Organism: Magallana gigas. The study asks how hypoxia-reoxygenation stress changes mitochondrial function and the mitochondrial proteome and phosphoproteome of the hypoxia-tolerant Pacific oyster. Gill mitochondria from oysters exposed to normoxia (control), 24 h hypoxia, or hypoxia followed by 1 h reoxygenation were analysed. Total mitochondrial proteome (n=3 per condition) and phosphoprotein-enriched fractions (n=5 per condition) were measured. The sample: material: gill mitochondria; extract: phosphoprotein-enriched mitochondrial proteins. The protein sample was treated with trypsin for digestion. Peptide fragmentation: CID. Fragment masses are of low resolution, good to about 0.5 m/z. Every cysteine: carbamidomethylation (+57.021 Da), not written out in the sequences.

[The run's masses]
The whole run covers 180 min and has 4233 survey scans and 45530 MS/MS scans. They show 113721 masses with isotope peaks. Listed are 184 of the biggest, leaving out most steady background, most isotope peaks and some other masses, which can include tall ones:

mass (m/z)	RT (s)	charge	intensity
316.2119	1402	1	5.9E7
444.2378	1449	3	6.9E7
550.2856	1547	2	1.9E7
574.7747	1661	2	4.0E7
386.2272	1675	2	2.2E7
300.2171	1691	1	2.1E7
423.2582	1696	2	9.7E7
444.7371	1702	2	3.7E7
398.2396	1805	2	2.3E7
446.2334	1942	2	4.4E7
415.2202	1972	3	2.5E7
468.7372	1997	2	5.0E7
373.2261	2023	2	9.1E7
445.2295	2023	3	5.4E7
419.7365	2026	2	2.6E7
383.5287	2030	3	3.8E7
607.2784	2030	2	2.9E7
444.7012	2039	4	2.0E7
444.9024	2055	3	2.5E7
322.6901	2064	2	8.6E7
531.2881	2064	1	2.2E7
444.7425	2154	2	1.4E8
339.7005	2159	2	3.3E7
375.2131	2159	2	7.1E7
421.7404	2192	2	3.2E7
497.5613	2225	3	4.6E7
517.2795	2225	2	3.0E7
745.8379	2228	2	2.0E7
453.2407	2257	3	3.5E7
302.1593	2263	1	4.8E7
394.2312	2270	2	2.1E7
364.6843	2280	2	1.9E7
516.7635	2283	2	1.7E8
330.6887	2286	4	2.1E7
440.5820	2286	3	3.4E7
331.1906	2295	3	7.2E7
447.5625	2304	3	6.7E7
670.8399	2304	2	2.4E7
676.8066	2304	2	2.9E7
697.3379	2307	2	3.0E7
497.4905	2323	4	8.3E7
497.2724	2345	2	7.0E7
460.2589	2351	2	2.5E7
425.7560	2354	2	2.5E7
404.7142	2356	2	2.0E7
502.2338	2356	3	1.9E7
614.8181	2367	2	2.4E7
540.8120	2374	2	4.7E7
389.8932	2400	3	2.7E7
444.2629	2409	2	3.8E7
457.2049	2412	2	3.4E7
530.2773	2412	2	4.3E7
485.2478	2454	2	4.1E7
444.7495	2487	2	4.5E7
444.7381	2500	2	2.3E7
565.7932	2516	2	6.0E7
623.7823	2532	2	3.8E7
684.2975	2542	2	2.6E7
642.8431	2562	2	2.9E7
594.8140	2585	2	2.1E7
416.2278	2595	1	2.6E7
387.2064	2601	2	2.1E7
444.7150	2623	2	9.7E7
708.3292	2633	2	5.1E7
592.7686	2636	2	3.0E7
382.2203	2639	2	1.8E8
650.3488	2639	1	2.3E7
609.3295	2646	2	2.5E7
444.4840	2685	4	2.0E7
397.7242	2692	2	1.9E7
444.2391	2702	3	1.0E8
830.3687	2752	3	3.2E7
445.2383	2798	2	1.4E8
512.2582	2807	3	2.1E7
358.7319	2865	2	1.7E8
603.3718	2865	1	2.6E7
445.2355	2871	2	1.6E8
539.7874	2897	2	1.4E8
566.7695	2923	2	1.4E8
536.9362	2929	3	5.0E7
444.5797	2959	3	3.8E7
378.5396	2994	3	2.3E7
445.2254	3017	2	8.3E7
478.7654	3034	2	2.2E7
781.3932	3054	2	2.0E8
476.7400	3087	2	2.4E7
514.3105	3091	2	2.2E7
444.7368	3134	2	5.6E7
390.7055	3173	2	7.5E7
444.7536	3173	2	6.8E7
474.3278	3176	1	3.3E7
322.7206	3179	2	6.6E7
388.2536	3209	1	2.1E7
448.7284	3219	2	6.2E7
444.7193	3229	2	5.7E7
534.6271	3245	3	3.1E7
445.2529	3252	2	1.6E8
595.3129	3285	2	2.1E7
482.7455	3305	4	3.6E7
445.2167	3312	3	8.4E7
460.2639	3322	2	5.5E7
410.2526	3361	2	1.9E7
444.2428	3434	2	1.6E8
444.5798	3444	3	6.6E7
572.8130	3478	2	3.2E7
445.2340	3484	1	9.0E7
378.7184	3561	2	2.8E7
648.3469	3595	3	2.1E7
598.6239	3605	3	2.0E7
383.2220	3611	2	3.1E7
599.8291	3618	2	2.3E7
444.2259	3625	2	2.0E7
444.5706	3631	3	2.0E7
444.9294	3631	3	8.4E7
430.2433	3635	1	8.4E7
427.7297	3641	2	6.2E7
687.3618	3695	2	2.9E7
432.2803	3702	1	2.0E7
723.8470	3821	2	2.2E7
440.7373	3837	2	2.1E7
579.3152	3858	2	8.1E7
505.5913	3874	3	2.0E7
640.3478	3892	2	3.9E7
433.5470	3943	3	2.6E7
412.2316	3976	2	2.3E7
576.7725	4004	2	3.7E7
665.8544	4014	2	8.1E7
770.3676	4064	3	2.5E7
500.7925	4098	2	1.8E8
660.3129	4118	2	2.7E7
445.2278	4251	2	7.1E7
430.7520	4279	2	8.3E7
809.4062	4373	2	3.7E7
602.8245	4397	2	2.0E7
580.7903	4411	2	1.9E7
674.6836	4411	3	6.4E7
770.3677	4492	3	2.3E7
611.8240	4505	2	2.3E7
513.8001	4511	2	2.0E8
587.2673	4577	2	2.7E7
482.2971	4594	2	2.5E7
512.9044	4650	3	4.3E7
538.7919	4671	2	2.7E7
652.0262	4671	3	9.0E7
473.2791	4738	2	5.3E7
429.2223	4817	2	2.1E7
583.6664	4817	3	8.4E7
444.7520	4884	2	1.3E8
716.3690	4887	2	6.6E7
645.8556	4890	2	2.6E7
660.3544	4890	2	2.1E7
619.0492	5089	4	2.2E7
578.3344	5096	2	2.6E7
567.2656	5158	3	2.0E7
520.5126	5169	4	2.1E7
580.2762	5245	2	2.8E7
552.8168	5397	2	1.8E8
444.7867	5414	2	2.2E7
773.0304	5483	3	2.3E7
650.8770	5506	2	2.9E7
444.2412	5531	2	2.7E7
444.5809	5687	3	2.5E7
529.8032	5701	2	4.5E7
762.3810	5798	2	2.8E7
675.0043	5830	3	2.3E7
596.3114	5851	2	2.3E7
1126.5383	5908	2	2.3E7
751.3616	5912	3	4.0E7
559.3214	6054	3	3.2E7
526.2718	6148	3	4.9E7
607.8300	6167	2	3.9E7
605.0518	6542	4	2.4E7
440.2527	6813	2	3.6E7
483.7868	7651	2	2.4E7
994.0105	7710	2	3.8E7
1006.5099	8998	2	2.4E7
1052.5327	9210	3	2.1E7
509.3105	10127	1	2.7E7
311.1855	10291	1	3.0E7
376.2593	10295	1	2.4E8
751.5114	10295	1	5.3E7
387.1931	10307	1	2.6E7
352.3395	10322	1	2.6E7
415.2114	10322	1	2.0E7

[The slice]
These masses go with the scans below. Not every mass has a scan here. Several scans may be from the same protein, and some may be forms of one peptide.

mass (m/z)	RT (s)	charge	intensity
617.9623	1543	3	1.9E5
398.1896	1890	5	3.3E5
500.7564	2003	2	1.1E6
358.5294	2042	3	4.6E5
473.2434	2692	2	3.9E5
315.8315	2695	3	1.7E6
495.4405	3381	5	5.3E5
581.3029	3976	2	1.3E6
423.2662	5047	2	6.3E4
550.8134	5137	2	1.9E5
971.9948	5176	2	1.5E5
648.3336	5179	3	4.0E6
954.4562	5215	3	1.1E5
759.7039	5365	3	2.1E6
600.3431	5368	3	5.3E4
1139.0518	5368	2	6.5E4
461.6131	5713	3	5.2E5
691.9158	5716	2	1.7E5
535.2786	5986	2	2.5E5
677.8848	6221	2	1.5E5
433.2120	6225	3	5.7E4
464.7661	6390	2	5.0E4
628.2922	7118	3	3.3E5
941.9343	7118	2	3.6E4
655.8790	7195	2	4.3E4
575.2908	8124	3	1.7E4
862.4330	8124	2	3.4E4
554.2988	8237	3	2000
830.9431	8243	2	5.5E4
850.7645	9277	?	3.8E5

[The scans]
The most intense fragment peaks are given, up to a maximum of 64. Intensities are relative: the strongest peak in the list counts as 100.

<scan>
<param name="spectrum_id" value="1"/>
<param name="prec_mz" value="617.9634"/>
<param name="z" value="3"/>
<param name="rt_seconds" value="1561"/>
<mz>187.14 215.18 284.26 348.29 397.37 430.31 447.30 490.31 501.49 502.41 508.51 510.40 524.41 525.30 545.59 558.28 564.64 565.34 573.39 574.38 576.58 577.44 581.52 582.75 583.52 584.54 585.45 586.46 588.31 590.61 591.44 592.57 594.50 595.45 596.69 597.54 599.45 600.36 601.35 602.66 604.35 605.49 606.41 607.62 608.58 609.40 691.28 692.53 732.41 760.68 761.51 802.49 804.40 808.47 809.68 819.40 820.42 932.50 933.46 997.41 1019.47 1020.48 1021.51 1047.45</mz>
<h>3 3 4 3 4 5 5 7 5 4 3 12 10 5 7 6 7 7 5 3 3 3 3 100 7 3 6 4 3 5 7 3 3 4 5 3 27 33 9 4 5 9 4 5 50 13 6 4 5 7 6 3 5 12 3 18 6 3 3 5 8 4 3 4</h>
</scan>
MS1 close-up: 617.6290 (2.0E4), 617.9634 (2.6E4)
Labelled peaks: none made
Best hit: none found

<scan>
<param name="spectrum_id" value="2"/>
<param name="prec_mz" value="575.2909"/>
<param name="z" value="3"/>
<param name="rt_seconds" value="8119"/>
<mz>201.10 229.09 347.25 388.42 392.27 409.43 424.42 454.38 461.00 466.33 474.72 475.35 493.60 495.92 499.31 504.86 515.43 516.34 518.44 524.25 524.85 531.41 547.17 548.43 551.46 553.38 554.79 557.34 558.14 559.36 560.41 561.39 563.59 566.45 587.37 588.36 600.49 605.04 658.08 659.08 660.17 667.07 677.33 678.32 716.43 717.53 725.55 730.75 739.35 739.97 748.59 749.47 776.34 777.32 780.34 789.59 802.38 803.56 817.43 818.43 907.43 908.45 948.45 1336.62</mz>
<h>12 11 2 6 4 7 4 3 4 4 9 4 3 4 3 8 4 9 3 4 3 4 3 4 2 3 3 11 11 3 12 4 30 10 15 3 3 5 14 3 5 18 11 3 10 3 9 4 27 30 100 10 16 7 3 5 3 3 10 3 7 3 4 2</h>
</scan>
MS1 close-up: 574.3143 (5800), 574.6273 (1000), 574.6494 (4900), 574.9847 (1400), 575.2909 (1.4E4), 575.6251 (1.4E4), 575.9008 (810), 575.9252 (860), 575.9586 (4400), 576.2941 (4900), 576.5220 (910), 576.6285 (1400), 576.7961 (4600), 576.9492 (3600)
Labelled peaks: 748.59 (y13(2+)); 739.35 (y13-H2O(2+)); 667.07 (y12(2+)); 776.34 (b7); 587.37 (y5); 658.08 (y12-H2O(2+)); 560.41 (b10-H2O(2+)); 201.10 (a2); 677.33 (b6); 229.09 (b2); 716.43 (y6); 817.43 (y7); 516.34 (y4); 474.72 (y8(2+)); 725.55 (b13(2+)); 504.86 (b9(2+)); 907.43 (b8); 409.43 (y7(2+)); 777.32 (b7 13C); 388.42 (y3); 789.59 (b14(2+)); 948.45 (y8); 524.25 (y9(2+)); 392.27 (b3); 780.34 (b14-H2O(2+)); 717.53 (y6 13C); 499.31 (y4-NH3); 818.43 (y7 13C); 588.36 (y5 13C); 908.45 (b8 13C); 454.38 (b8(2+)); 678.32 (b6 13C); 1336.62 (b12)
Best hit: DLYDGLVMTEAQLQK, probability 99%
Protein: GrpE protein homolog (A0A8W8ILP0, Magallana gigas)

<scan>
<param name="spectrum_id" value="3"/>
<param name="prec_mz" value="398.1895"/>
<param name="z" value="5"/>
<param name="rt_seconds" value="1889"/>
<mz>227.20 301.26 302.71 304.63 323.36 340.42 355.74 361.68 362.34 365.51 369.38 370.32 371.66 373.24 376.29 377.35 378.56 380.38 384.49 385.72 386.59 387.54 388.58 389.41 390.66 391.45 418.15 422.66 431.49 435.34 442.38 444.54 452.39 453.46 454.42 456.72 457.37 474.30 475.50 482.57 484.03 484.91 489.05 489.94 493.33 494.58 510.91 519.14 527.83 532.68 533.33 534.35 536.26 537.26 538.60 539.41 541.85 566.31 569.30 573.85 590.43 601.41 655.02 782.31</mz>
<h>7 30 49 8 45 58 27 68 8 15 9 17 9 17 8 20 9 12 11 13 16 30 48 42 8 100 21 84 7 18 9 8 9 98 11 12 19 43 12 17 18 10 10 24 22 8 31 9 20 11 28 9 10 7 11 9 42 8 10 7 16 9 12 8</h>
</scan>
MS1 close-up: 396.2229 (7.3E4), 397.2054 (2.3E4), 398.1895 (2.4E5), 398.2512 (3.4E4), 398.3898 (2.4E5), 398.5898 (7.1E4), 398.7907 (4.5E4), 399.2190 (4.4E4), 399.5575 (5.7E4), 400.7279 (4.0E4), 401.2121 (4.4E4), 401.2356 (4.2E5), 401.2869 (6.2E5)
Labelled peaks: 453.46 (y8(2+)); 361.68 (b9(3+)); 340.42 (y6(2+)); 302.71 (y8(3+)); 323.36 (b8(3+)); 541.85 (b9(2+)); 510.91 (y9(2+)); 301.26 (b2); 590.43 (b10(2+) or y5-H2O); 655.02 (b11(2+)); 304.63 (y5(2+))
Best hit: YHPDKNPDDPEAADKFK, probability 99%
Protein: J domain-containing protein (A0A8W8NBQ2, Magallana gigas)

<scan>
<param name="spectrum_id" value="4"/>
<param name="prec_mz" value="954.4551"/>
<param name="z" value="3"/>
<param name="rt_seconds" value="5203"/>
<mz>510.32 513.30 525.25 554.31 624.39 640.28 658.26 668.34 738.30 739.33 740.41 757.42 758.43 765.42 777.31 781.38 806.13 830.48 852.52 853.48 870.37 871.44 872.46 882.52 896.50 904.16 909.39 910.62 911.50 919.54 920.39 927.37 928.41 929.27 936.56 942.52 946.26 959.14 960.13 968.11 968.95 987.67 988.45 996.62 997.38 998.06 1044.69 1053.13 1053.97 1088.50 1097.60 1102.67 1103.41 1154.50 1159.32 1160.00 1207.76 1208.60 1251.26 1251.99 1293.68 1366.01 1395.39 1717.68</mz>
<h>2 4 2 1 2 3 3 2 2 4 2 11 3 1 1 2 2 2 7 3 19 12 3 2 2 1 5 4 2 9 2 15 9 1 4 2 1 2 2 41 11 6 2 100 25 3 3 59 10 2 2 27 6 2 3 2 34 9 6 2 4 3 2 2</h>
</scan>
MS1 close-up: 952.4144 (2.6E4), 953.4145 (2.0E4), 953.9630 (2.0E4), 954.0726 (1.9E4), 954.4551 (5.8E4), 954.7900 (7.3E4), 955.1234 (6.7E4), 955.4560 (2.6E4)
Labelled peaks: 996.62 (y18(2+)); 1053.13 (y19(2+)); 968.11 (y17(2+)); 1207.76 (y22(2+)); 1102.67 (y20(2+)); 870.37 (b9); 927.37 (b10); 871.44 (b9 13C); 757.42 (b8); 928.41 (b10 13C); 919.54 (y16(2+)); 852.52 (b9-H2O); 1103.41 (b12-H2O); 1251.26 (y23(2+)); 739.33 (b8-H2O); 1293.68 (b25(2+)); 1159.32 (y21(2+)); 853.48 (b9-H2O 13C); 758.43 (b8 13C); 658.26 (b7); 640.28 (b7-H2O); 668.34 (y5); 740.41 (b8-H2O 13C)
Best hit: MGGDSPIVLGPPPESSNESTKLNYDEK, probability 99%
Protein: J domain-containing protein (A0A8W8NBQ2, Magallana gigas)

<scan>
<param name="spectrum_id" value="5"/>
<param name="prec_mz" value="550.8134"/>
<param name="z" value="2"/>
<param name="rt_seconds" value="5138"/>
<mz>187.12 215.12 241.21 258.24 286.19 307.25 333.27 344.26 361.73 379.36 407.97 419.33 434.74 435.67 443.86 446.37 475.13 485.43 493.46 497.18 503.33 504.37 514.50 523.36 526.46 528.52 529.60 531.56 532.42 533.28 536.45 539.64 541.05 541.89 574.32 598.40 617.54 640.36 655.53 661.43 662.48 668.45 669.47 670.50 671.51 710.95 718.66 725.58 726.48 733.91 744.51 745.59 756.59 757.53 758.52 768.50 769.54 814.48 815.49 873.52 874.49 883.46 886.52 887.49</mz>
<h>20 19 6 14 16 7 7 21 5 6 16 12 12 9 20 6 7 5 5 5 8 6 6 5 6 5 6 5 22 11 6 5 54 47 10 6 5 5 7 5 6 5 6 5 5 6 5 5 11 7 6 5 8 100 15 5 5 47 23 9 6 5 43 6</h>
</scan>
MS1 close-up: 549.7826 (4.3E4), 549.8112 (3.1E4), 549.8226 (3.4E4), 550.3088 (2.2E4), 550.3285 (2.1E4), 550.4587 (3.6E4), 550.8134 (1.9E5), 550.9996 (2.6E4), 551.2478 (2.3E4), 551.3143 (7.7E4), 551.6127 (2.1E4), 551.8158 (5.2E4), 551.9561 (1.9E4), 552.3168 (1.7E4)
Labelled peaks: 757.53 (y7); 886.52 (y8); 344.26 (b3); 443.86 (y8(2+)); 187.12 (a2); 215.12 (b2); 758.52 (y7 13C); 655.53 (b6); 333.27 (y3); 446.37 (y4); 536.45 (b5-H2O); 887.49 (y8 13C); 768.50 (b7)
Best hit: DVEPLTLSVK, probability 65%
Protein: 1-phosphatidylinositol 4,5-bisphosphate phosphodiesterase gamma (CGI_10008557, K1PD91, Magallana gigas), if the peptide is right

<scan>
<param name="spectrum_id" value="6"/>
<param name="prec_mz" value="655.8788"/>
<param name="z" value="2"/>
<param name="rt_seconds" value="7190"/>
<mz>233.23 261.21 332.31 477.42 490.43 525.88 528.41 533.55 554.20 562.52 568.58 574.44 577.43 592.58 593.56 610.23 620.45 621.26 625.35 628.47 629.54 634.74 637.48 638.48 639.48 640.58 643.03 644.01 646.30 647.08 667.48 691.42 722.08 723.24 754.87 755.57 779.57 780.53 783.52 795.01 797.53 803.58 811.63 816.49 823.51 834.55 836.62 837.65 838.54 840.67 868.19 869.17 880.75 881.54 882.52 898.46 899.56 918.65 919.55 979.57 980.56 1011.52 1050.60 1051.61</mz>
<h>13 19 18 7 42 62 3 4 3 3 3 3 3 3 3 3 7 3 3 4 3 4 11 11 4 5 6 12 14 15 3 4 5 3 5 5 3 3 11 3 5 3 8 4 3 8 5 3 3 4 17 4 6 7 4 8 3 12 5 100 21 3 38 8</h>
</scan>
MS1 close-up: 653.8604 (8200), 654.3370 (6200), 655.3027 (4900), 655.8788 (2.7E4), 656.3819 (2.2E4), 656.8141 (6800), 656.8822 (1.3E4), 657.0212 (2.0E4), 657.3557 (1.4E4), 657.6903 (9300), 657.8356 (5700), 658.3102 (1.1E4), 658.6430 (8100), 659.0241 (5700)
Labelled peaks: 979.57 (y8); 525.88 (y9(2+)); 490.43 (y8(2+)); 1050.60 (y9); 980.56 (y8 13C); 261.21 (b2); 332.31 (b3); 647.08 (precursor-H2O(2+)); 233.23 (a2); 783.52 (y6); 1051.61 (b9); 620.45 (y5); 691.42 (b6); 528.41 (b5); 621.26 (y5 13C); 838.54 (b7)
Best hit: FLAPVYFVNIK, probability 99%
Protein: Cadherin domain-containing protein (A0A8W8I3D6, Magallana gigas)

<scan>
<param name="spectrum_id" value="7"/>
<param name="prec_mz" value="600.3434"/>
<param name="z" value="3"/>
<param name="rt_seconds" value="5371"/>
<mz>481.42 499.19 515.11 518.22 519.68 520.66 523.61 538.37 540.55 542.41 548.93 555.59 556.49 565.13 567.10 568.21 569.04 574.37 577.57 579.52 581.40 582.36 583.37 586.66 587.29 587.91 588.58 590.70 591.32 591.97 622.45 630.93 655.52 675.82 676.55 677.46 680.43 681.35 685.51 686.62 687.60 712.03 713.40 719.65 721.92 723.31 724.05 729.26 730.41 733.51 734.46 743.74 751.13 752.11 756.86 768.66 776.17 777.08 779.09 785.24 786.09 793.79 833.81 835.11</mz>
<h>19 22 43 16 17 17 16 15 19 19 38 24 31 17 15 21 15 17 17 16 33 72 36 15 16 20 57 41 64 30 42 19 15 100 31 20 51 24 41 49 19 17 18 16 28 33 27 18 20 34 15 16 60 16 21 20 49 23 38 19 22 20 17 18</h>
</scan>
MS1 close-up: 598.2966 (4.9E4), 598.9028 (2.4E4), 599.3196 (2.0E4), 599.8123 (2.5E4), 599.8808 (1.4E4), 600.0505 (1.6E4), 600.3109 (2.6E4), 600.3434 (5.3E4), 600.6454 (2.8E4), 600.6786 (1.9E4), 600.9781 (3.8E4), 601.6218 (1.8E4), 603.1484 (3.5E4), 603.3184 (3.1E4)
Labelled peaks: none made
Best hit: not identified

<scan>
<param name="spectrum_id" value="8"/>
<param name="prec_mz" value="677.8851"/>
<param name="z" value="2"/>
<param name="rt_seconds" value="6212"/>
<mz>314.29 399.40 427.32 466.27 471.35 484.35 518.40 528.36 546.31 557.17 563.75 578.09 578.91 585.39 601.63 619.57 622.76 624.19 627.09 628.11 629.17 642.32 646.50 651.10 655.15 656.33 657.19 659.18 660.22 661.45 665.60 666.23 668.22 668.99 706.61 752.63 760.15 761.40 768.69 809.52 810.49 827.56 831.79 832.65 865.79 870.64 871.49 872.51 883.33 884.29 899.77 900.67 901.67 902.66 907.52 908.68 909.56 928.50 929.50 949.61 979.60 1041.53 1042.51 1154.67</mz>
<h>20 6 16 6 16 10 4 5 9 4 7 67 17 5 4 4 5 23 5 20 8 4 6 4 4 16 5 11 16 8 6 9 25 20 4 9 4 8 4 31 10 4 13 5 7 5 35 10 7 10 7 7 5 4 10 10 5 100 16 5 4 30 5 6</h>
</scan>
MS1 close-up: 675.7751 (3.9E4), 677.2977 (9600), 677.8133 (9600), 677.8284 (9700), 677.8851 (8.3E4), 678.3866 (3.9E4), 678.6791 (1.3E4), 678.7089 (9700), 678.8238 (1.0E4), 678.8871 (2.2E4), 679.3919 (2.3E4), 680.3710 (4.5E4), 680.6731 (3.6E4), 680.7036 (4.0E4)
Labelled peaks: 928.50 (y8); 578.09 (y10(2+)); 871.49 (y7); 1041.53 (y9); 314.29 (b3); 929.50 (y8 13C); 427.32 (b4); 484.35 (b5); 872.51 (y7 13C); 907.52 (b8); 1154.67 (y10); 466.27 (b5-H2O); 399.40 (a4); 1042.51 (y9 13C)
Best hit: SLLIGPYYTSLK, probability 90%
Protein: Multidrug resistance protein 1 (A0A8W8MIK6, Magallana gigas)

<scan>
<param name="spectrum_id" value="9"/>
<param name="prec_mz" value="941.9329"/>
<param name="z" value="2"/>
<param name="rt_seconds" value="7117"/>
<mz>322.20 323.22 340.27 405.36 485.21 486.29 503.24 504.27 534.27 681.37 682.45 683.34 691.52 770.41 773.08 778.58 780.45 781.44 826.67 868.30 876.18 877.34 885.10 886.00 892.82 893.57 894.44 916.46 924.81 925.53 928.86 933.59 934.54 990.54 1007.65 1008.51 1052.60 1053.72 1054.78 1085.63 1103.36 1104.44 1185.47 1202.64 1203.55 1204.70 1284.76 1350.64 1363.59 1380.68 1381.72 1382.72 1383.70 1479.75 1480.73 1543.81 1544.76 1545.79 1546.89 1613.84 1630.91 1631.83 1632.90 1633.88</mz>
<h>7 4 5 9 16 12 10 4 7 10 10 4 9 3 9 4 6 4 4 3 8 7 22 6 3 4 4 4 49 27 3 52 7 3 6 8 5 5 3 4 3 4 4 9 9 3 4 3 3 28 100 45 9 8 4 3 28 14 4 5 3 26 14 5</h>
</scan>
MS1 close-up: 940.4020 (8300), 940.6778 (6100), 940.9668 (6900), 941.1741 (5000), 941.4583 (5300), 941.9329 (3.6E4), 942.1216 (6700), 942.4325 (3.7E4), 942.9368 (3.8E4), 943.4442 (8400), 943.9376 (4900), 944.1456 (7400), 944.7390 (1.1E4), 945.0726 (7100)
Labelled peaks: 1380.68 (y13); 1631.83 (b15-H2O); 485.21 (b4-H2O); 1632.90 (b15-H2O 13C); 503.24 (b4); 681.37 (y7); 1202.64 (b10); 405.36 (y5); 322.20 (b3-H2O); 534.27 (y6); 1007.65 (y10); 780.45 (y8); 340.27 (b3); 1613.84 (y15-NH3); 1185.47 (b10-NH3); 1085.63 (b9-H2O); 893.57 (y9); 1543.81 (y14); 1630.91 (y15)
Best hit: DHSYPFENLVFEGGGSK, probability 99%
Protein: Uncharacterized protein (A0A8W8MH17, Magallana gigas)

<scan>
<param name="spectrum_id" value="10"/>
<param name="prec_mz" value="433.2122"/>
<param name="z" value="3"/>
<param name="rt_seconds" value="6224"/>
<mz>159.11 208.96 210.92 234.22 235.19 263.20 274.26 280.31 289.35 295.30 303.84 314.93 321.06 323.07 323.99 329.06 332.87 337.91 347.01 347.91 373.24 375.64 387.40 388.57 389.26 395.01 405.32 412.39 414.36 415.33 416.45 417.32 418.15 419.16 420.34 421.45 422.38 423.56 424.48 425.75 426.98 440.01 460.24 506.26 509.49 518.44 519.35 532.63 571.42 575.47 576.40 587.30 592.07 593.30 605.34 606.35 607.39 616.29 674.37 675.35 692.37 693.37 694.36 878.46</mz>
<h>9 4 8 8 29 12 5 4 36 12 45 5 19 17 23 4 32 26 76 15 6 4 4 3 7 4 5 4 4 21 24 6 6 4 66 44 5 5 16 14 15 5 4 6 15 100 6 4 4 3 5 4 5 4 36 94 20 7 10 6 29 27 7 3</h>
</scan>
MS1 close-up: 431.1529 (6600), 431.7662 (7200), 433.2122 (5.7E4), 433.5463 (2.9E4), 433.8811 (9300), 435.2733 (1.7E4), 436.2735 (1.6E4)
Labelled peaks: 518.44 (y8(2+)); 606.35 (y4); 347.01 (b6(2+) or y5(2+)); 420.34 (y3); 605.34 (b5); 692.37 (b6); 235.19 (a2); 337.91 (b6-H2O(2+)); 607.39 (y4 13C); 509.49 (y8-H2O(2+)); 263.20 (b2); 674.37 (b6-H2O); 159.11 (immonium W); 234.22 (y2); 506.26 (b4); 373.24 (b3-H2O); 576.40 (b9(2+)); 592.07 (y9(2+)); 587.30 (b5-H2O); 878.46 (b7)
Best hit: DFKDVSWWSK, probability 99%
Protein: GrpE protein homolog (A0A8W8ILP0, Magallana gigas)

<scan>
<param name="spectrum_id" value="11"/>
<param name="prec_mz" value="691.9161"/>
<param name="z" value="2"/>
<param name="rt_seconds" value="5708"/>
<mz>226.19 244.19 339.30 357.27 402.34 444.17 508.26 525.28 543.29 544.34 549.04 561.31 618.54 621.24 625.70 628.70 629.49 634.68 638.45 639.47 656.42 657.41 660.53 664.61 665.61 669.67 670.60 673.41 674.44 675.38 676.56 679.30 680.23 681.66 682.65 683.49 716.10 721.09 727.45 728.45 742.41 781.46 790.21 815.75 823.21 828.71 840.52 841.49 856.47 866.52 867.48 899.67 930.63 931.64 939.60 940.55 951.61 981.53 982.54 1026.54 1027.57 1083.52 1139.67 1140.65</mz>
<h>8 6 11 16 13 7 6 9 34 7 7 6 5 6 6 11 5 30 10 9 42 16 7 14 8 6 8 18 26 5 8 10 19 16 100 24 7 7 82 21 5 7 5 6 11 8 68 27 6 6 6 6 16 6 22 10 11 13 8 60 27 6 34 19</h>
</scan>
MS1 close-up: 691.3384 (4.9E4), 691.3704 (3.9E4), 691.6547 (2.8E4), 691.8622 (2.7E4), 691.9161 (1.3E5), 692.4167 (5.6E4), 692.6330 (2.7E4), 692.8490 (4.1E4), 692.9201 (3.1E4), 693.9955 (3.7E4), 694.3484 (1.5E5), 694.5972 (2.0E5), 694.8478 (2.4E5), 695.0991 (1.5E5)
Labelled peaks: 682.65 (precursor-H2O(2+)); 727.45 (y7); 840.52 (y8); 1026.54 (y10); 656.42 (b6); 543.29 (b5); 1139.67 (y11); 634.68 (y12(2+)); 1027.57 (y10 13C); 841.49 (y8 13C); 939.60 (y9); 728.45 (y7 13C); 1140.65 (y11 13C); 657.41 (b6 13C); 357.27 (b3); 402.34 (y4); 981.53 (b9); 339.30 (b3-H2O); 638.45 (b6-H2O); 940.55 (y9 13C); 525.28 (b5-H2O); 226.19 (b2-H2O); 982.54 (b9 13C); 444.17 (b4); 544.34 (b5 13C); 866.52 (b8); 244.19 (b2)
Best hit: DKLSVLPLDAAIK, probability 99%
Protein: Transmembrane protein 143 (A0A8W8JR26, Magallana gigas)

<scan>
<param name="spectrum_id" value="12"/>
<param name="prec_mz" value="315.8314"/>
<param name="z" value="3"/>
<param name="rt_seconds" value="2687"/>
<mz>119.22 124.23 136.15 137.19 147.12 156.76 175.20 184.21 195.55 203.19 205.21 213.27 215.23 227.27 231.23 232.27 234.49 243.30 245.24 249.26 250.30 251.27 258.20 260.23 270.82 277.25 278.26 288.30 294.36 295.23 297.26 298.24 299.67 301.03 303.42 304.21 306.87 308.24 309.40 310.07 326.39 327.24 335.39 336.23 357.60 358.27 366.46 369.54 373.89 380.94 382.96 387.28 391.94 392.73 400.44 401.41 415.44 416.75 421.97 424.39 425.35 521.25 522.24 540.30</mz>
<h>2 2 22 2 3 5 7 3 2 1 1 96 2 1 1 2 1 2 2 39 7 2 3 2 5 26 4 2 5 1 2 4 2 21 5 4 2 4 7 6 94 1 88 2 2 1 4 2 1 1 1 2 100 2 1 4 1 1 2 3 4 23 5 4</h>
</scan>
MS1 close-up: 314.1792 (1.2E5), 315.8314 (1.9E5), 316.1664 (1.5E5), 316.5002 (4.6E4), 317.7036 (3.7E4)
Labelled peaks: 391.94 (y6(2+)); 213.27 (y3(2+)); 326.39 (y5-H2O(2+)); 335.39 (y5(2+)); 249.26 (a2); 277.25 (b2); 521.25 (b4); 136.15 (immonium Y); 175.20 (y1); 522.24 (b4 13C); 270.82 (y4(2+)); 425.35 (y3); 540.30 (y4)
Best hit: YLEDLHR, probability 99%
Protein: Transmembrane protein 143 (A0A8W8JR26, Magallana gigas)

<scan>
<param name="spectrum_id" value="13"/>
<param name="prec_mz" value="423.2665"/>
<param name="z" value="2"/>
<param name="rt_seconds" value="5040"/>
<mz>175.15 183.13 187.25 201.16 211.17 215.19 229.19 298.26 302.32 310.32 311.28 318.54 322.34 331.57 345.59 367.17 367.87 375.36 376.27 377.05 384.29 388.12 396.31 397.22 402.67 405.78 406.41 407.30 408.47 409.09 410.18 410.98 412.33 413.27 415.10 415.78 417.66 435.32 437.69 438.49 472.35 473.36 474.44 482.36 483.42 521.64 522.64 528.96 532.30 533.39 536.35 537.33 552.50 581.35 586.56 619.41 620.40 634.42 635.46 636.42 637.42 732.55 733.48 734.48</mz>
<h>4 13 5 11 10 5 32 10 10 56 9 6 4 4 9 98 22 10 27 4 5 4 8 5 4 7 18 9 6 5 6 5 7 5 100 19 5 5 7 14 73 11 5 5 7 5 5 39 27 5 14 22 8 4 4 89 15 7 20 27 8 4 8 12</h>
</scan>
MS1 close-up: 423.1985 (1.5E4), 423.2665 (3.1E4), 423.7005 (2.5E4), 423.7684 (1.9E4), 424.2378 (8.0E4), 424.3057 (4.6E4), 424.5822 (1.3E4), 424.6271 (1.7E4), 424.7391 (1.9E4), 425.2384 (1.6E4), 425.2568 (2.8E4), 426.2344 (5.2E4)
Labelled peaks: 367.17 (y6(2+)); 310.32 (b3); 635.46 (y5); 536.35 (y4); 183.13 (a2); 211.17 (b2); 435.32 (y3); 732.55 (y6); 322.34 (y2); 175.15 (y1)
Best hit: LPVTLFR, probability 75%

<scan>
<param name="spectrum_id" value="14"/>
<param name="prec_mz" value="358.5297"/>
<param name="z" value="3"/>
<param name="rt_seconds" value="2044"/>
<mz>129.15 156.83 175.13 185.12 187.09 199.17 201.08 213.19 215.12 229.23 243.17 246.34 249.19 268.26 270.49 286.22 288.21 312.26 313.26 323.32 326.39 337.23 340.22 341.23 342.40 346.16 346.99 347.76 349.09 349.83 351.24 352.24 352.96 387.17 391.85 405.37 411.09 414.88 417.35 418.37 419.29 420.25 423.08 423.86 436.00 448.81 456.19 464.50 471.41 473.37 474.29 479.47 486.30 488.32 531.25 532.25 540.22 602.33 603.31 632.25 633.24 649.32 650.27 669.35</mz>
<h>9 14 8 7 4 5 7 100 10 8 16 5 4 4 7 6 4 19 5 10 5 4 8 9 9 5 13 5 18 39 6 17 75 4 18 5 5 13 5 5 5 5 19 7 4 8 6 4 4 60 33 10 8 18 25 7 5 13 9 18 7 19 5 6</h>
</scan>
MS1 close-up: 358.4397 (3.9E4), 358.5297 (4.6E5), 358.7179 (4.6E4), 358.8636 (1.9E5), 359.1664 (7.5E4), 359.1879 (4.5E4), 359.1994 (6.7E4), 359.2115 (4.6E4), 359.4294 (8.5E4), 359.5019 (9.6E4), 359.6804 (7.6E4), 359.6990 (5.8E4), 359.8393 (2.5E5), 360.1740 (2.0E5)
Compared with scan 12, this peptide measures about 128.09 Da heavier. Recurring here: that scan's y1, y3(2+), y4 and y6(2+). Shifted by that mass: scan 12's b2 to 405.37 (b3 here), b4 to 649.32 (b5 here).
Labelled peaks: 213.19 (y3(2+)); 352.96 (precursor-H2O(3+)); 473.37 (y7(2+)); 312.26 (y2); 649.32 (b5); 391.85 (y6(2+)); 156.83 (y2(2+)); 175.13 (y1); 669.35 (y5); 650.27 (b5 13C); 540.22 (y4); 405.37 (b3)
Best hit: KYLEDLHR, probability 99%
Protein: Transmembrane protein 143 (A0A8W8JR26, Magallana gigas)

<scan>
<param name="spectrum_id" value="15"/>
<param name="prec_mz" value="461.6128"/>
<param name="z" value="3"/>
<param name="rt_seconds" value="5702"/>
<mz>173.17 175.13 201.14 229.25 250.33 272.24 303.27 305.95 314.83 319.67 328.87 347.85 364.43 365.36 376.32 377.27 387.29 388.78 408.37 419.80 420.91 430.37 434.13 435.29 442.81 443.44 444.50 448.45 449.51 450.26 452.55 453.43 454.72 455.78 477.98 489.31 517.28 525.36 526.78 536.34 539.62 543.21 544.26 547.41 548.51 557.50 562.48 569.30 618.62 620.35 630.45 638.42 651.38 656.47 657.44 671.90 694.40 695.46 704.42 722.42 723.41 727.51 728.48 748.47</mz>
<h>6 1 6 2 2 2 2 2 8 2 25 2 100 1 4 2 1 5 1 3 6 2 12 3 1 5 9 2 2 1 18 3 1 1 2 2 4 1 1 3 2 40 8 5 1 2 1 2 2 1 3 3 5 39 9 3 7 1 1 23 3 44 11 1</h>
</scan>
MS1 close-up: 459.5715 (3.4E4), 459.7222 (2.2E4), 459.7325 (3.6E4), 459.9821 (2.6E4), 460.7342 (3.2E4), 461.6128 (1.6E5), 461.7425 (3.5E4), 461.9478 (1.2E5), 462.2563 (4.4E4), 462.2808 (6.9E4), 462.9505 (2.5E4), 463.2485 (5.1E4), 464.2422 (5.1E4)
The same neutral mass as scan 11, in a different charge state and at about the same time. Shared peaks include that scan's b4, b5, b6 and y7.
Labelled peaks: 364.43 (y7(2+)); 727.51 (y7); 543.21 (b5); 656.47 (b6); 328.87 (b6(2+)); 434.13 (b8(2+)); 728.48 (y7 13C); 657.44 (b6 13C); 444.50 (b4); 544.26 (b5 13C); 420.91 (y8(2+)); 517.28 (y5); 630.45 (y6)
Best hit: DKLSVLPLDAAIK, probability 99%
Protein: Transmembrane protein 143 (A0A8W8JR26, Magallana gigas)

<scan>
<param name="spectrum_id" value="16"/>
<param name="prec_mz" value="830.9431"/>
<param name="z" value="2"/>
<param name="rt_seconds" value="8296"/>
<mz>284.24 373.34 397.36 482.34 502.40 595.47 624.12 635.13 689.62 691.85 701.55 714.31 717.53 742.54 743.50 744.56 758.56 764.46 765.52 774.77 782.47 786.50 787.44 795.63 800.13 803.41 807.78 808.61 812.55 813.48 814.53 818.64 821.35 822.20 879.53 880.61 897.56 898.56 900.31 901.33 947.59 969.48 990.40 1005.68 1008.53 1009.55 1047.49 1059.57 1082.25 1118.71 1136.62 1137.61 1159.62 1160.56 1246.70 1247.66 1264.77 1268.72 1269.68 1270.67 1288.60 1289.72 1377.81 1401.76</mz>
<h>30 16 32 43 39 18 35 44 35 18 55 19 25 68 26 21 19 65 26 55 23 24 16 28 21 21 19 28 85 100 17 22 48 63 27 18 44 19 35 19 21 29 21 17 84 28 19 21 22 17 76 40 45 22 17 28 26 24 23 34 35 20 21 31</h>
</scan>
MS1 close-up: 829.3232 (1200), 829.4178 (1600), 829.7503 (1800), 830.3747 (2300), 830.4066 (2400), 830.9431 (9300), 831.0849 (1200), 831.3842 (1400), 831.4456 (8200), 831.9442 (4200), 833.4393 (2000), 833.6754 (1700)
Labelled peaks: 1008.53 (y8); 1136.62 (y9); 764.46 (y6); 822.20 (precursor-H2O(2+)); 701.55 (b12(2+)); 774.77 (y13(2+)); 1159.62 (b10); 897.56 (b8); 1137.61 (y9 13C); 502.40 (y4); 689.62 (y11(2+)); 1288.60 (b11); 1270.67 (b11-H2O); 397.36 (b4); 1401.76 (b12); 284.24 (b3); 1247.66 (y10-NH3); 1009.55 (y8 13C); 879.53 (y7); 1264.77 (y10); 765.52 (y6 13C); 782.47 (b7); 1160.56 (b10 13C); 1377.81 (y11); 1289.72 (b11 13C); 898.56 (b8 13C); 880.61 (y7 13C); 1246.70 (y10-H2O); 373.34 (y3)
Best hit: [+42.0106]-AGLLQKEDFDELLK, probability 99%
Protein: Interferon-induced protein 44-like protein (CGI_10024071, K1QNQ2, Magallana gigas)

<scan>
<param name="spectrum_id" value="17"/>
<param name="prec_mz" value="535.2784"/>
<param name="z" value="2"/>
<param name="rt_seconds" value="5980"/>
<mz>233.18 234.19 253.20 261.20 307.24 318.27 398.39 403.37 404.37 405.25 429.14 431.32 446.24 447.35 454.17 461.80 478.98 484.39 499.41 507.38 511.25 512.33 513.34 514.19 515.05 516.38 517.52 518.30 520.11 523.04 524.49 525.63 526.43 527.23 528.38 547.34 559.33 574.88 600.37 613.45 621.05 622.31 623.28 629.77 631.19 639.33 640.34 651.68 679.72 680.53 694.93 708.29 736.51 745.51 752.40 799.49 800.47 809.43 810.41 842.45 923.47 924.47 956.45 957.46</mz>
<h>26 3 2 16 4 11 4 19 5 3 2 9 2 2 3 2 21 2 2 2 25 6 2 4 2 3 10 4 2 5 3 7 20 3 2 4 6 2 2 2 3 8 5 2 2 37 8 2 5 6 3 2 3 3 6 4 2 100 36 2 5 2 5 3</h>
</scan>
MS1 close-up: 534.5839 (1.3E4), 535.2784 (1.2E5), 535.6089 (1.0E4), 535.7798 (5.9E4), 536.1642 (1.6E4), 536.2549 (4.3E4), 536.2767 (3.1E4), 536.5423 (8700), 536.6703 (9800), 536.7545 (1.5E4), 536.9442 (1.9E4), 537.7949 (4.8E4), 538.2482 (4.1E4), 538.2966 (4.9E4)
Labelled peaks: 809.43 (y7); 639.33 (y5); 810.41 (y7 13C); 233.18 (a2); 511.25 (y4); 478.98 (y8(2+)); 526.43 (precursor-H2O(2+)); 403.37 (a4); 261.20 (b2); 318.27 (b3); 431.32 (b4); 622.31 (y5-NH3); 640.34 (y5 13C); 559.33 (b5); 512.33 (y4 13C); 752.40 (y6); 923.47 (b8); 956.45 (y8); 307.24 (y2); 454.17 (y3); 957.46 (y8 13C); 745.51 (b7-H2O); 924.47 (b8 13C)
Best hit: LFGIQGFCK, probability 99%
Protein: GrpE protein homolog (A0A8W8ILP0, Magallana gigas)

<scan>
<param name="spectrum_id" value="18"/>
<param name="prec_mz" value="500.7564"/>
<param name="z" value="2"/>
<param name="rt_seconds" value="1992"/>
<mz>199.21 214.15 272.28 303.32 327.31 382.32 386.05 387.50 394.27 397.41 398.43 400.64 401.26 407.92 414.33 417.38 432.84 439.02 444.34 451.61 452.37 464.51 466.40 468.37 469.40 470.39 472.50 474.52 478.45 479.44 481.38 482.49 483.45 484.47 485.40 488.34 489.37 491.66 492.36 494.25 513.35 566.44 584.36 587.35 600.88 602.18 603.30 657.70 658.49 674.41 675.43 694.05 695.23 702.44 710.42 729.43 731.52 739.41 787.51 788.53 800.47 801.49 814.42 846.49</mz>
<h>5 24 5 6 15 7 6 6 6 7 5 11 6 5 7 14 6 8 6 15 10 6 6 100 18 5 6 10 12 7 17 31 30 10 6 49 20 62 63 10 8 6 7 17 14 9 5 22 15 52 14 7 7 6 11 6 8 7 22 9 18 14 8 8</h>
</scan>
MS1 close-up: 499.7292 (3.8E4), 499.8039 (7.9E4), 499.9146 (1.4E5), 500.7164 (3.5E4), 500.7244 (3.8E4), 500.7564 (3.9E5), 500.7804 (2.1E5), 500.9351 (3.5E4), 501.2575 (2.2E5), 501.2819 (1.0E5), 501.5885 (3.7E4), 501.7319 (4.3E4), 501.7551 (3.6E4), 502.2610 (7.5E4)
Labelled peaks: 491.66 (precursor-H2O(2+)); 674.41 (y6); 488.34 (y4); 489.37 (y4 13C); 327.31 (b3); 675.43 (y6 13C); 513.35 (b5); 739.41 (b7); 444.34 (y8(2+))
Best hit: LNVADEPSR, probability 80%
Protein: Reverse transcriptase domain-containing protein (A0A8W8JN61, Magallana gigas), if the peptide is right

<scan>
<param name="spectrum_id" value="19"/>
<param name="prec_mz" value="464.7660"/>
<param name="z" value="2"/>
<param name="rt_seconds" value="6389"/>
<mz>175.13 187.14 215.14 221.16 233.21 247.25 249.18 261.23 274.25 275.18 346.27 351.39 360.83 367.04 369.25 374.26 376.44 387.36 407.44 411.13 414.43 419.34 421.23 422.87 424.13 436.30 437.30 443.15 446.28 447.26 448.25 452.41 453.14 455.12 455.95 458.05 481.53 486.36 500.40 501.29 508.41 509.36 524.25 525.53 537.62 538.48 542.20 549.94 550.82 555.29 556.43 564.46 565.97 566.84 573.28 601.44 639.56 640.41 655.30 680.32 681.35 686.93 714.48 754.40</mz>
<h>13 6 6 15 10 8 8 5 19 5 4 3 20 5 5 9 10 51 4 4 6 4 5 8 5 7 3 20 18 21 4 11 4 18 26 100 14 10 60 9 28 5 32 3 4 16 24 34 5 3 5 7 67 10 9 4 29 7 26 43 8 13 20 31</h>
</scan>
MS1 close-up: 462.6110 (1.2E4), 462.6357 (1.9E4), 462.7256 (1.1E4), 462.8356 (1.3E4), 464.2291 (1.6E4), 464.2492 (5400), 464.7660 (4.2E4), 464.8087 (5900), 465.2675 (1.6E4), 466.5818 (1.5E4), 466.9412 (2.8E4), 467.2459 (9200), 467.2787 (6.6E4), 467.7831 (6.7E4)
Labelled peaks: 387.36 (y3); 524.25 (b5-H2O); 754.40 (b7); 455.95 (precursor-H2O(2+)); 655.30 (b6); 542.20 (b5); 360.83 (y6(2+)); 443.15 (b4); 274.25 (y2); 175.13 (y1); 486.36 (y4); 573.28 (y5); 369.25 (y3-H2O); 556.43 (y5-NH3); 555.29 (y5-H2O)
Best hit: [-17.0265]-QPFSVIVR, probability 90%
Protein: Transmembrane protein 143 (A0A8W8JR26, Magallana gigas)

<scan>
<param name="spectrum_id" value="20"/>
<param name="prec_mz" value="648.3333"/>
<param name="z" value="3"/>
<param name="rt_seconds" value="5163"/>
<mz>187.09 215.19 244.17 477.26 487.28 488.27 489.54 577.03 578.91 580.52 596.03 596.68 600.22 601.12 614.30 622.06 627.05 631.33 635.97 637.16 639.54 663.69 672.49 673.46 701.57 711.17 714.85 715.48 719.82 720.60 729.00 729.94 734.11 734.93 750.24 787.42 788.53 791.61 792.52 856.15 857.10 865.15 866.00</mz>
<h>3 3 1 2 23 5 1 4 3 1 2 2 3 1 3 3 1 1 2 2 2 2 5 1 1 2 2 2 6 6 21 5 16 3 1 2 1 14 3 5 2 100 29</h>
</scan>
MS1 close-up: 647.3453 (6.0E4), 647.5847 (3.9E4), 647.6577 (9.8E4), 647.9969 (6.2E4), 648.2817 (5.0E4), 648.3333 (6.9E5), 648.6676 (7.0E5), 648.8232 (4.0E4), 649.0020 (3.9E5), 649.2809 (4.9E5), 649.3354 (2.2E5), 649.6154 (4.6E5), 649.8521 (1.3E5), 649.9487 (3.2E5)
Labelled peaks: 865.15 (y15(2+)); 487.28 (y4); 729.00 (b13(2+)); 734.11 (y13(2+)); 791.61 (y14(2+)); 488.27 (y4 13C); 672.49 (b12(2+)); 187.09 (a2); 215.19 (b2); 600.22 (y5); 622.06 (b11(2+)); 578.91 (y10(2+)); 635.97 (y11(2+)); 787.42 (b7); 601.12 (y5 13C); 788.53 (b7 13C)
Best hit: TLFDPVNPDKDTLPSQR, probability 99%
Protein: Transmembrane protein 143 (A0A8W8JR26, Magallana gigas)

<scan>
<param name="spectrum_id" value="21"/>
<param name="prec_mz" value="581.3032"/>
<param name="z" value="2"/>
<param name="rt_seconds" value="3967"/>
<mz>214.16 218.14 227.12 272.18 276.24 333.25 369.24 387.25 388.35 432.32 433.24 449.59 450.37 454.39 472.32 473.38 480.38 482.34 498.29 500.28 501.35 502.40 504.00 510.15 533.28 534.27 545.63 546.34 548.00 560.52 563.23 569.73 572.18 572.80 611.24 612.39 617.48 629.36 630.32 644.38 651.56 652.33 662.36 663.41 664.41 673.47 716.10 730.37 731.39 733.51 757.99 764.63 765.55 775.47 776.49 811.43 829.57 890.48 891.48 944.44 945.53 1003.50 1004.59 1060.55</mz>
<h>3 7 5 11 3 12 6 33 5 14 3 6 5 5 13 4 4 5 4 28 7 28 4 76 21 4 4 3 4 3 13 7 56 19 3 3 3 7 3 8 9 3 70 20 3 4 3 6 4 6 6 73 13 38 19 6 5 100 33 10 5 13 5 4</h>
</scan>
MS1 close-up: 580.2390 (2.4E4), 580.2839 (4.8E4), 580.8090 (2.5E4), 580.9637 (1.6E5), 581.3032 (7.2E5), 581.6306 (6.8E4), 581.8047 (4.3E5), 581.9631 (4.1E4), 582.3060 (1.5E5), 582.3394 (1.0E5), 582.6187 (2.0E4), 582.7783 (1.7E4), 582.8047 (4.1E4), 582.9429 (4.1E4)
Labelled peaks: 890.48 (y8); 662.36 (y6); 572.18 (precursor-H2O(2+)); 775.47 (y7); 891.48 (y8 13C); 387.25 (b4); 500.28 (b5); 502.40 (y9(2+)); 533.28 (y5); 663.41 (y6 13C); 776.49 (y7 13C); 432.32 (y4); 472.32 (a5); 1003.50 (y9); 333.25 (y3); 272.18 (b3); 944.44 (b9); 644.38 (y6-H2O); 629.36 (b6); 501.35 (b5 13C); 218.14 (y2); 811.43 (b8-H2O); 730.37 (b7); 369.24 (b4-H2O); 829.57 (b8); 482.34 (b5-H2O); 945.53 (b9 13C); 1004.59 (y9 13C); 534.27 (y5 13C); 1060.55 (y10); 433.24 (y4 13C); 611.24 (b6-H2O); 630.32 (b6 13C)
Best hit: TGIDIETVDAK, probability 99%
Protein: Sulfite oxidase (A0A8W8LD52, Magallana gigas)

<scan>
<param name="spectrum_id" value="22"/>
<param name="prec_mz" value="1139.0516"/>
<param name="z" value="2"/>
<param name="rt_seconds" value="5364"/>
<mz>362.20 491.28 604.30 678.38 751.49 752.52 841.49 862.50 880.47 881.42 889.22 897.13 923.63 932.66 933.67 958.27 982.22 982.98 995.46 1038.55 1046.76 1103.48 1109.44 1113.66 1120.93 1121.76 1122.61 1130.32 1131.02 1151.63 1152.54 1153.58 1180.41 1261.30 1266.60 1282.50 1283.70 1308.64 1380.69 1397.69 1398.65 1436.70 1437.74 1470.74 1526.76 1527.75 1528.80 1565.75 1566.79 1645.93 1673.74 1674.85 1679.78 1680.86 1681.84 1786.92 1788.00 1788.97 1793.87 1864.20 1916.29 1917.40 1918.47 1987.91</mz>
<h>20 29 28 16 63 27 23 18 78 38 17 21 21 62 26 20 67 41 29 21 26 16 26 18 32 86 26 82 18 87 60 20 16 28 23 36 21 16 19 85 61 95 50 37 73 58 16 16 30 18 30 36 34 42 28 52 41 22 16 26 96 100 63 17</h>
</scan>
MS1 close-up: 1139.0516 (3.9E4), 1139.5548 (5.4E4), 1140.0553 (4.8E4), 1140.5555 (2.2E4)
Labelled peaks: 1436.70 (y12); 1151.63 (y9); 1397.69 (b13); 1130.32 (precursor-H2O(2+)); 880.47 (y7); 1526.76 (b14); 982.22 (y17(2+)); 751.49 (y6); 932.66 (y16(2+)); 1398.65 (b13 13C); 1152.54 (y9 13C); 1527.75 (b14 13C); 1786.92 (b16); 1437.74 (y12 13C); 1680.86 (y14 13C); 1788.00 (b16 13C); 881.42 (y7 13C); 1674.85 (b15 13C); 1679.78 (y14); 1673.74 (b15); 995.46 (y8); 491.28 (y4); 604.30 (y5); 752.52 (y6 13C); 1046.76 (y18(2+)); 841.49 (b8); 1266.60 (y10); 897.13 (y15(2+)); 923.63 (y16-H2O(2+)); 362.20 (y3); 1380.69 (b13-NH3); 862.50 (y7-H2O); 1103.48 (y19(2+)); 1565.75 (y13)
Best hit: ANEVALNEGLDRDEFLESQK, probability 99%
Protein: Transmembrane protein 143 (A0A8W8JR26, Magallana gigas)

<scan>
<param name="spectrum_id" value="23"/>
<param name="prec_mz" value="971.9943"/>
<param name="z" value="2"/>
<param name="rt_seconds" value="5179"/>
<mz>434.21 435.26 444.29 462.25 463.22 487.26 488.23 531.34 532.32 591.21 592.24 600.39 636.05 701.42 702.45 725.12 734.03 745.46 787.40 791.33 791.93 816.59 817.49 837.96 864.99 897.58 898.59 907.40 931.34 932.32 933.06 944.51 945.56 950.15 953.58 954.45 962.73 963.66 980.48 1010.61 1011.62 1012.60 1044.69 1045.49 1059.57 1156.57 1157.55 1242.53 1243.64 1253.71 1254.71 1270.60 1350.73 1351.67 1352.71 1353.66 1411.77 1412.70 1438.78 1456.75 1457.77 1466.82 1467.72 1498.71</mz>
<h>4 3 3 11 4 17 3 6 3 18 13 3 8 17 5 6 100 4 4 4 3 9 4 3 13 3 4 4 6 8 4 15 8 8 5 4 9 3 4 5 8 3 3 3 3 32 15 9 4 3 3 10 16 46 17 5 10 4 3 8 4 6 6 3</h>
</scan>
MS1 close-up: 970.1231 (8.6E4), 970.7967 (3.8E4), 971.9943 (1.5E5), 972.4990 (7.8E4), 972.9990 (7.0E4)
Same neutral mass as scan 20, in a different charge state and at about the same time. The peaks in common include that scan's b7, y4, y5, y11(2+), y13(2+) and y15(2+).
Labelled peaks: 734.03 (y13(2+)); 1351.67 (y12-H2O); 1156.57 (y10); 487.26 (y4); 701.42 (y6); 1157.55 (y10 13C); 944.51 (y8); 864.99 (y15(2+)); 1270.60 (y11); 816.59 (y7); 1242.53 (b11); 636.05 (y11(2+)); 945.56 (y8 13C); 1456.75 (b13); 1466.82 (y13); 1467.72 (y13 13C); 702.45 (y6 13C); 817.49 (y7 13C); 787.40 (b7); 1457.77 (b13 13C); 1243.64 (b11 13C); 1059.57 (y9); 488.23 (y4 13C); 600.39 (y5); 1438.78 (b13-H2O)
Best hit: TLFDPVNPDKDTLPSQR, probability 99%
Protein: Transmembrane protein 143 (A0A8W8JR26, Magallana gigas)

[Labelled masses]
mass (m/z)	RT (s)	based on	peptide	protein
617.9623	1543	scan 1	no label	-
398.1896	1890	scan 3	YHPDKNPDDPEAADKFK	J domain-containing protein (A0A8W8NBQ2)
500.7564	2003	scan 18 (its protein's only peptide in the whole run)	LNVADEPSR (uncertain)	Reverse transcriptase domain-containing protein (A0A8W8JN61), if the peptide is right (rests on one peptide)
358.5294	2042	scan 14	KYLEDLHR	Transmembrane protein 143 (A0A8W8JR26)
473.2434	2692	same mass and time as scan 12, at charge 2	YLEDLHR	Transmembrane protein 143 (A0A8W8JR26)
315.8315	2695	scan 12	YLEDLHR	Transmembrane protein 143 (A0A8W8JR26)
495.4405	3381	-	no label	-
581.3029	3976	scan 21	TGIDIETVDAK	Sulfite oxidase (A0A8W8LD52)
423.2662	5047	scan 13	LPVTLFR (uncertain)	-
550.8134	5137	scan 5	DVEPLTLSVK (uncertain)	1-phosphatidylinositol 4,5-bisphosphate phosphodiesterase gamma (K1PD91), if the peptide is right
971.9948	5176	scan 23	TLFDPVNPDKDTLPSQR	Transmembrane protein 143 (A0A8W8JR26)
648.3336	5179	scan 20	TLFDPVNPDKDTLPSQR	Transmembrane protein 143 (A0A8W8JR26)
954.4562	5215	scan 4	MGGDSPIVLGPPPESSNESTKLNYDEK	J domain-containing protein (A0A8W8NBQ2)
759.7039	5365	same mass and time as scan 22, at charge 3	ANEVALNEGLDRDEFLESQK	Transmembrane protein 143 (A0A8W8JR26)
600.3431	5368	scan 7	no label	-
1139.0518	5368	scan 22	ANEVALNEGLDRDEFLESQK	Transmembrane protein 143 (A0A8W8JR26)
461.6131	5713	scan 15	DKLSVLPLDAAIK	Transmembrane protein 143 (A0A8W8JR26)
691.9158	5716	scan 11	DKLSVLPLDAAIK	Transmembrane protein 143 (A0A8W8JR26)
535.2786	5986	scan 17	LFGIQGFCK	GrpE protein homolog (A0A8W8ILP0)
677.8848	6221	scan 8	SLLIGPYYTSLK	Multidrug resistance protein 1 (A0A8W8MIK6)
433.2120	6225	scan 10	DFKDVSWWSK	GrpE protein homolog (A0A8W8ILP0)
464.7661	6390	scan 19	[-17.0265]-QPFSVIVR	Transmembrane protein 143 (A0A8W8JR26)
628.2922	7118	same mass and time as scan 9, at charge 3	DHSYPFENLVFEGGGSK	Uncharacterized protein (A0A8W8MH17)
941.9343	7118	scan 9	DHSYPFENLVFEGGGSK	Uncharacterized protein (A0A8W8MH17)
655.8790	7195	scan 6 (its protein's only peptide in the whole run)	FLAPVYFVNIK	Cadherin domain-containing protein (A0A8W8I3D6) (rests on one peptide)
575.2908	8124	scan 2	DLYDGLVMTEAQLQK	GrpE protein homolog (A0A8W8ILP0)
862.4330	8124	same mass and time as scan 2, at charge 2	DLYDGLVMTEAQLQK	GrpE protein homolog (A0A8W8ILP0)
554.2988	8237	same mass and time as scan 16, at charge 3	[+42.0106]-AGLLQKEDFDELLK	Interferon-induced protein 44-like protein (K1QNQ2)
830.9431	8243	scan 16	[+42.0106]-AGLLQKEDFDELLK	Interferon-induced protein 44-like protein (K1QNQ2)
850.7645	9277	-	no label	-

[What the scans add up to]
- Scans 2, 10 and 17: 3 peptides of GrpE protein homolog (A0A8W8ILP0, Magallana gigas). These scans cover residues 83-92, 138-146 and 175-189 of its 254 residues.
- Scans 3 and 4: 2 peptides of J domain-containing protein (A0A8W8NBQ2, Magallana gigas). These scans cover residues 40-56 and 170-196 of its 230 residues.
- Scans 11, 12, 14, 15, 19, 20, 22 and 23: 6 peptides of Transmembrane protein 143 (A0A8W8JR26, Magallana gigas). These scans cover residues 138-154, 350-357, 462-474 and 479-506 of its 525 residues.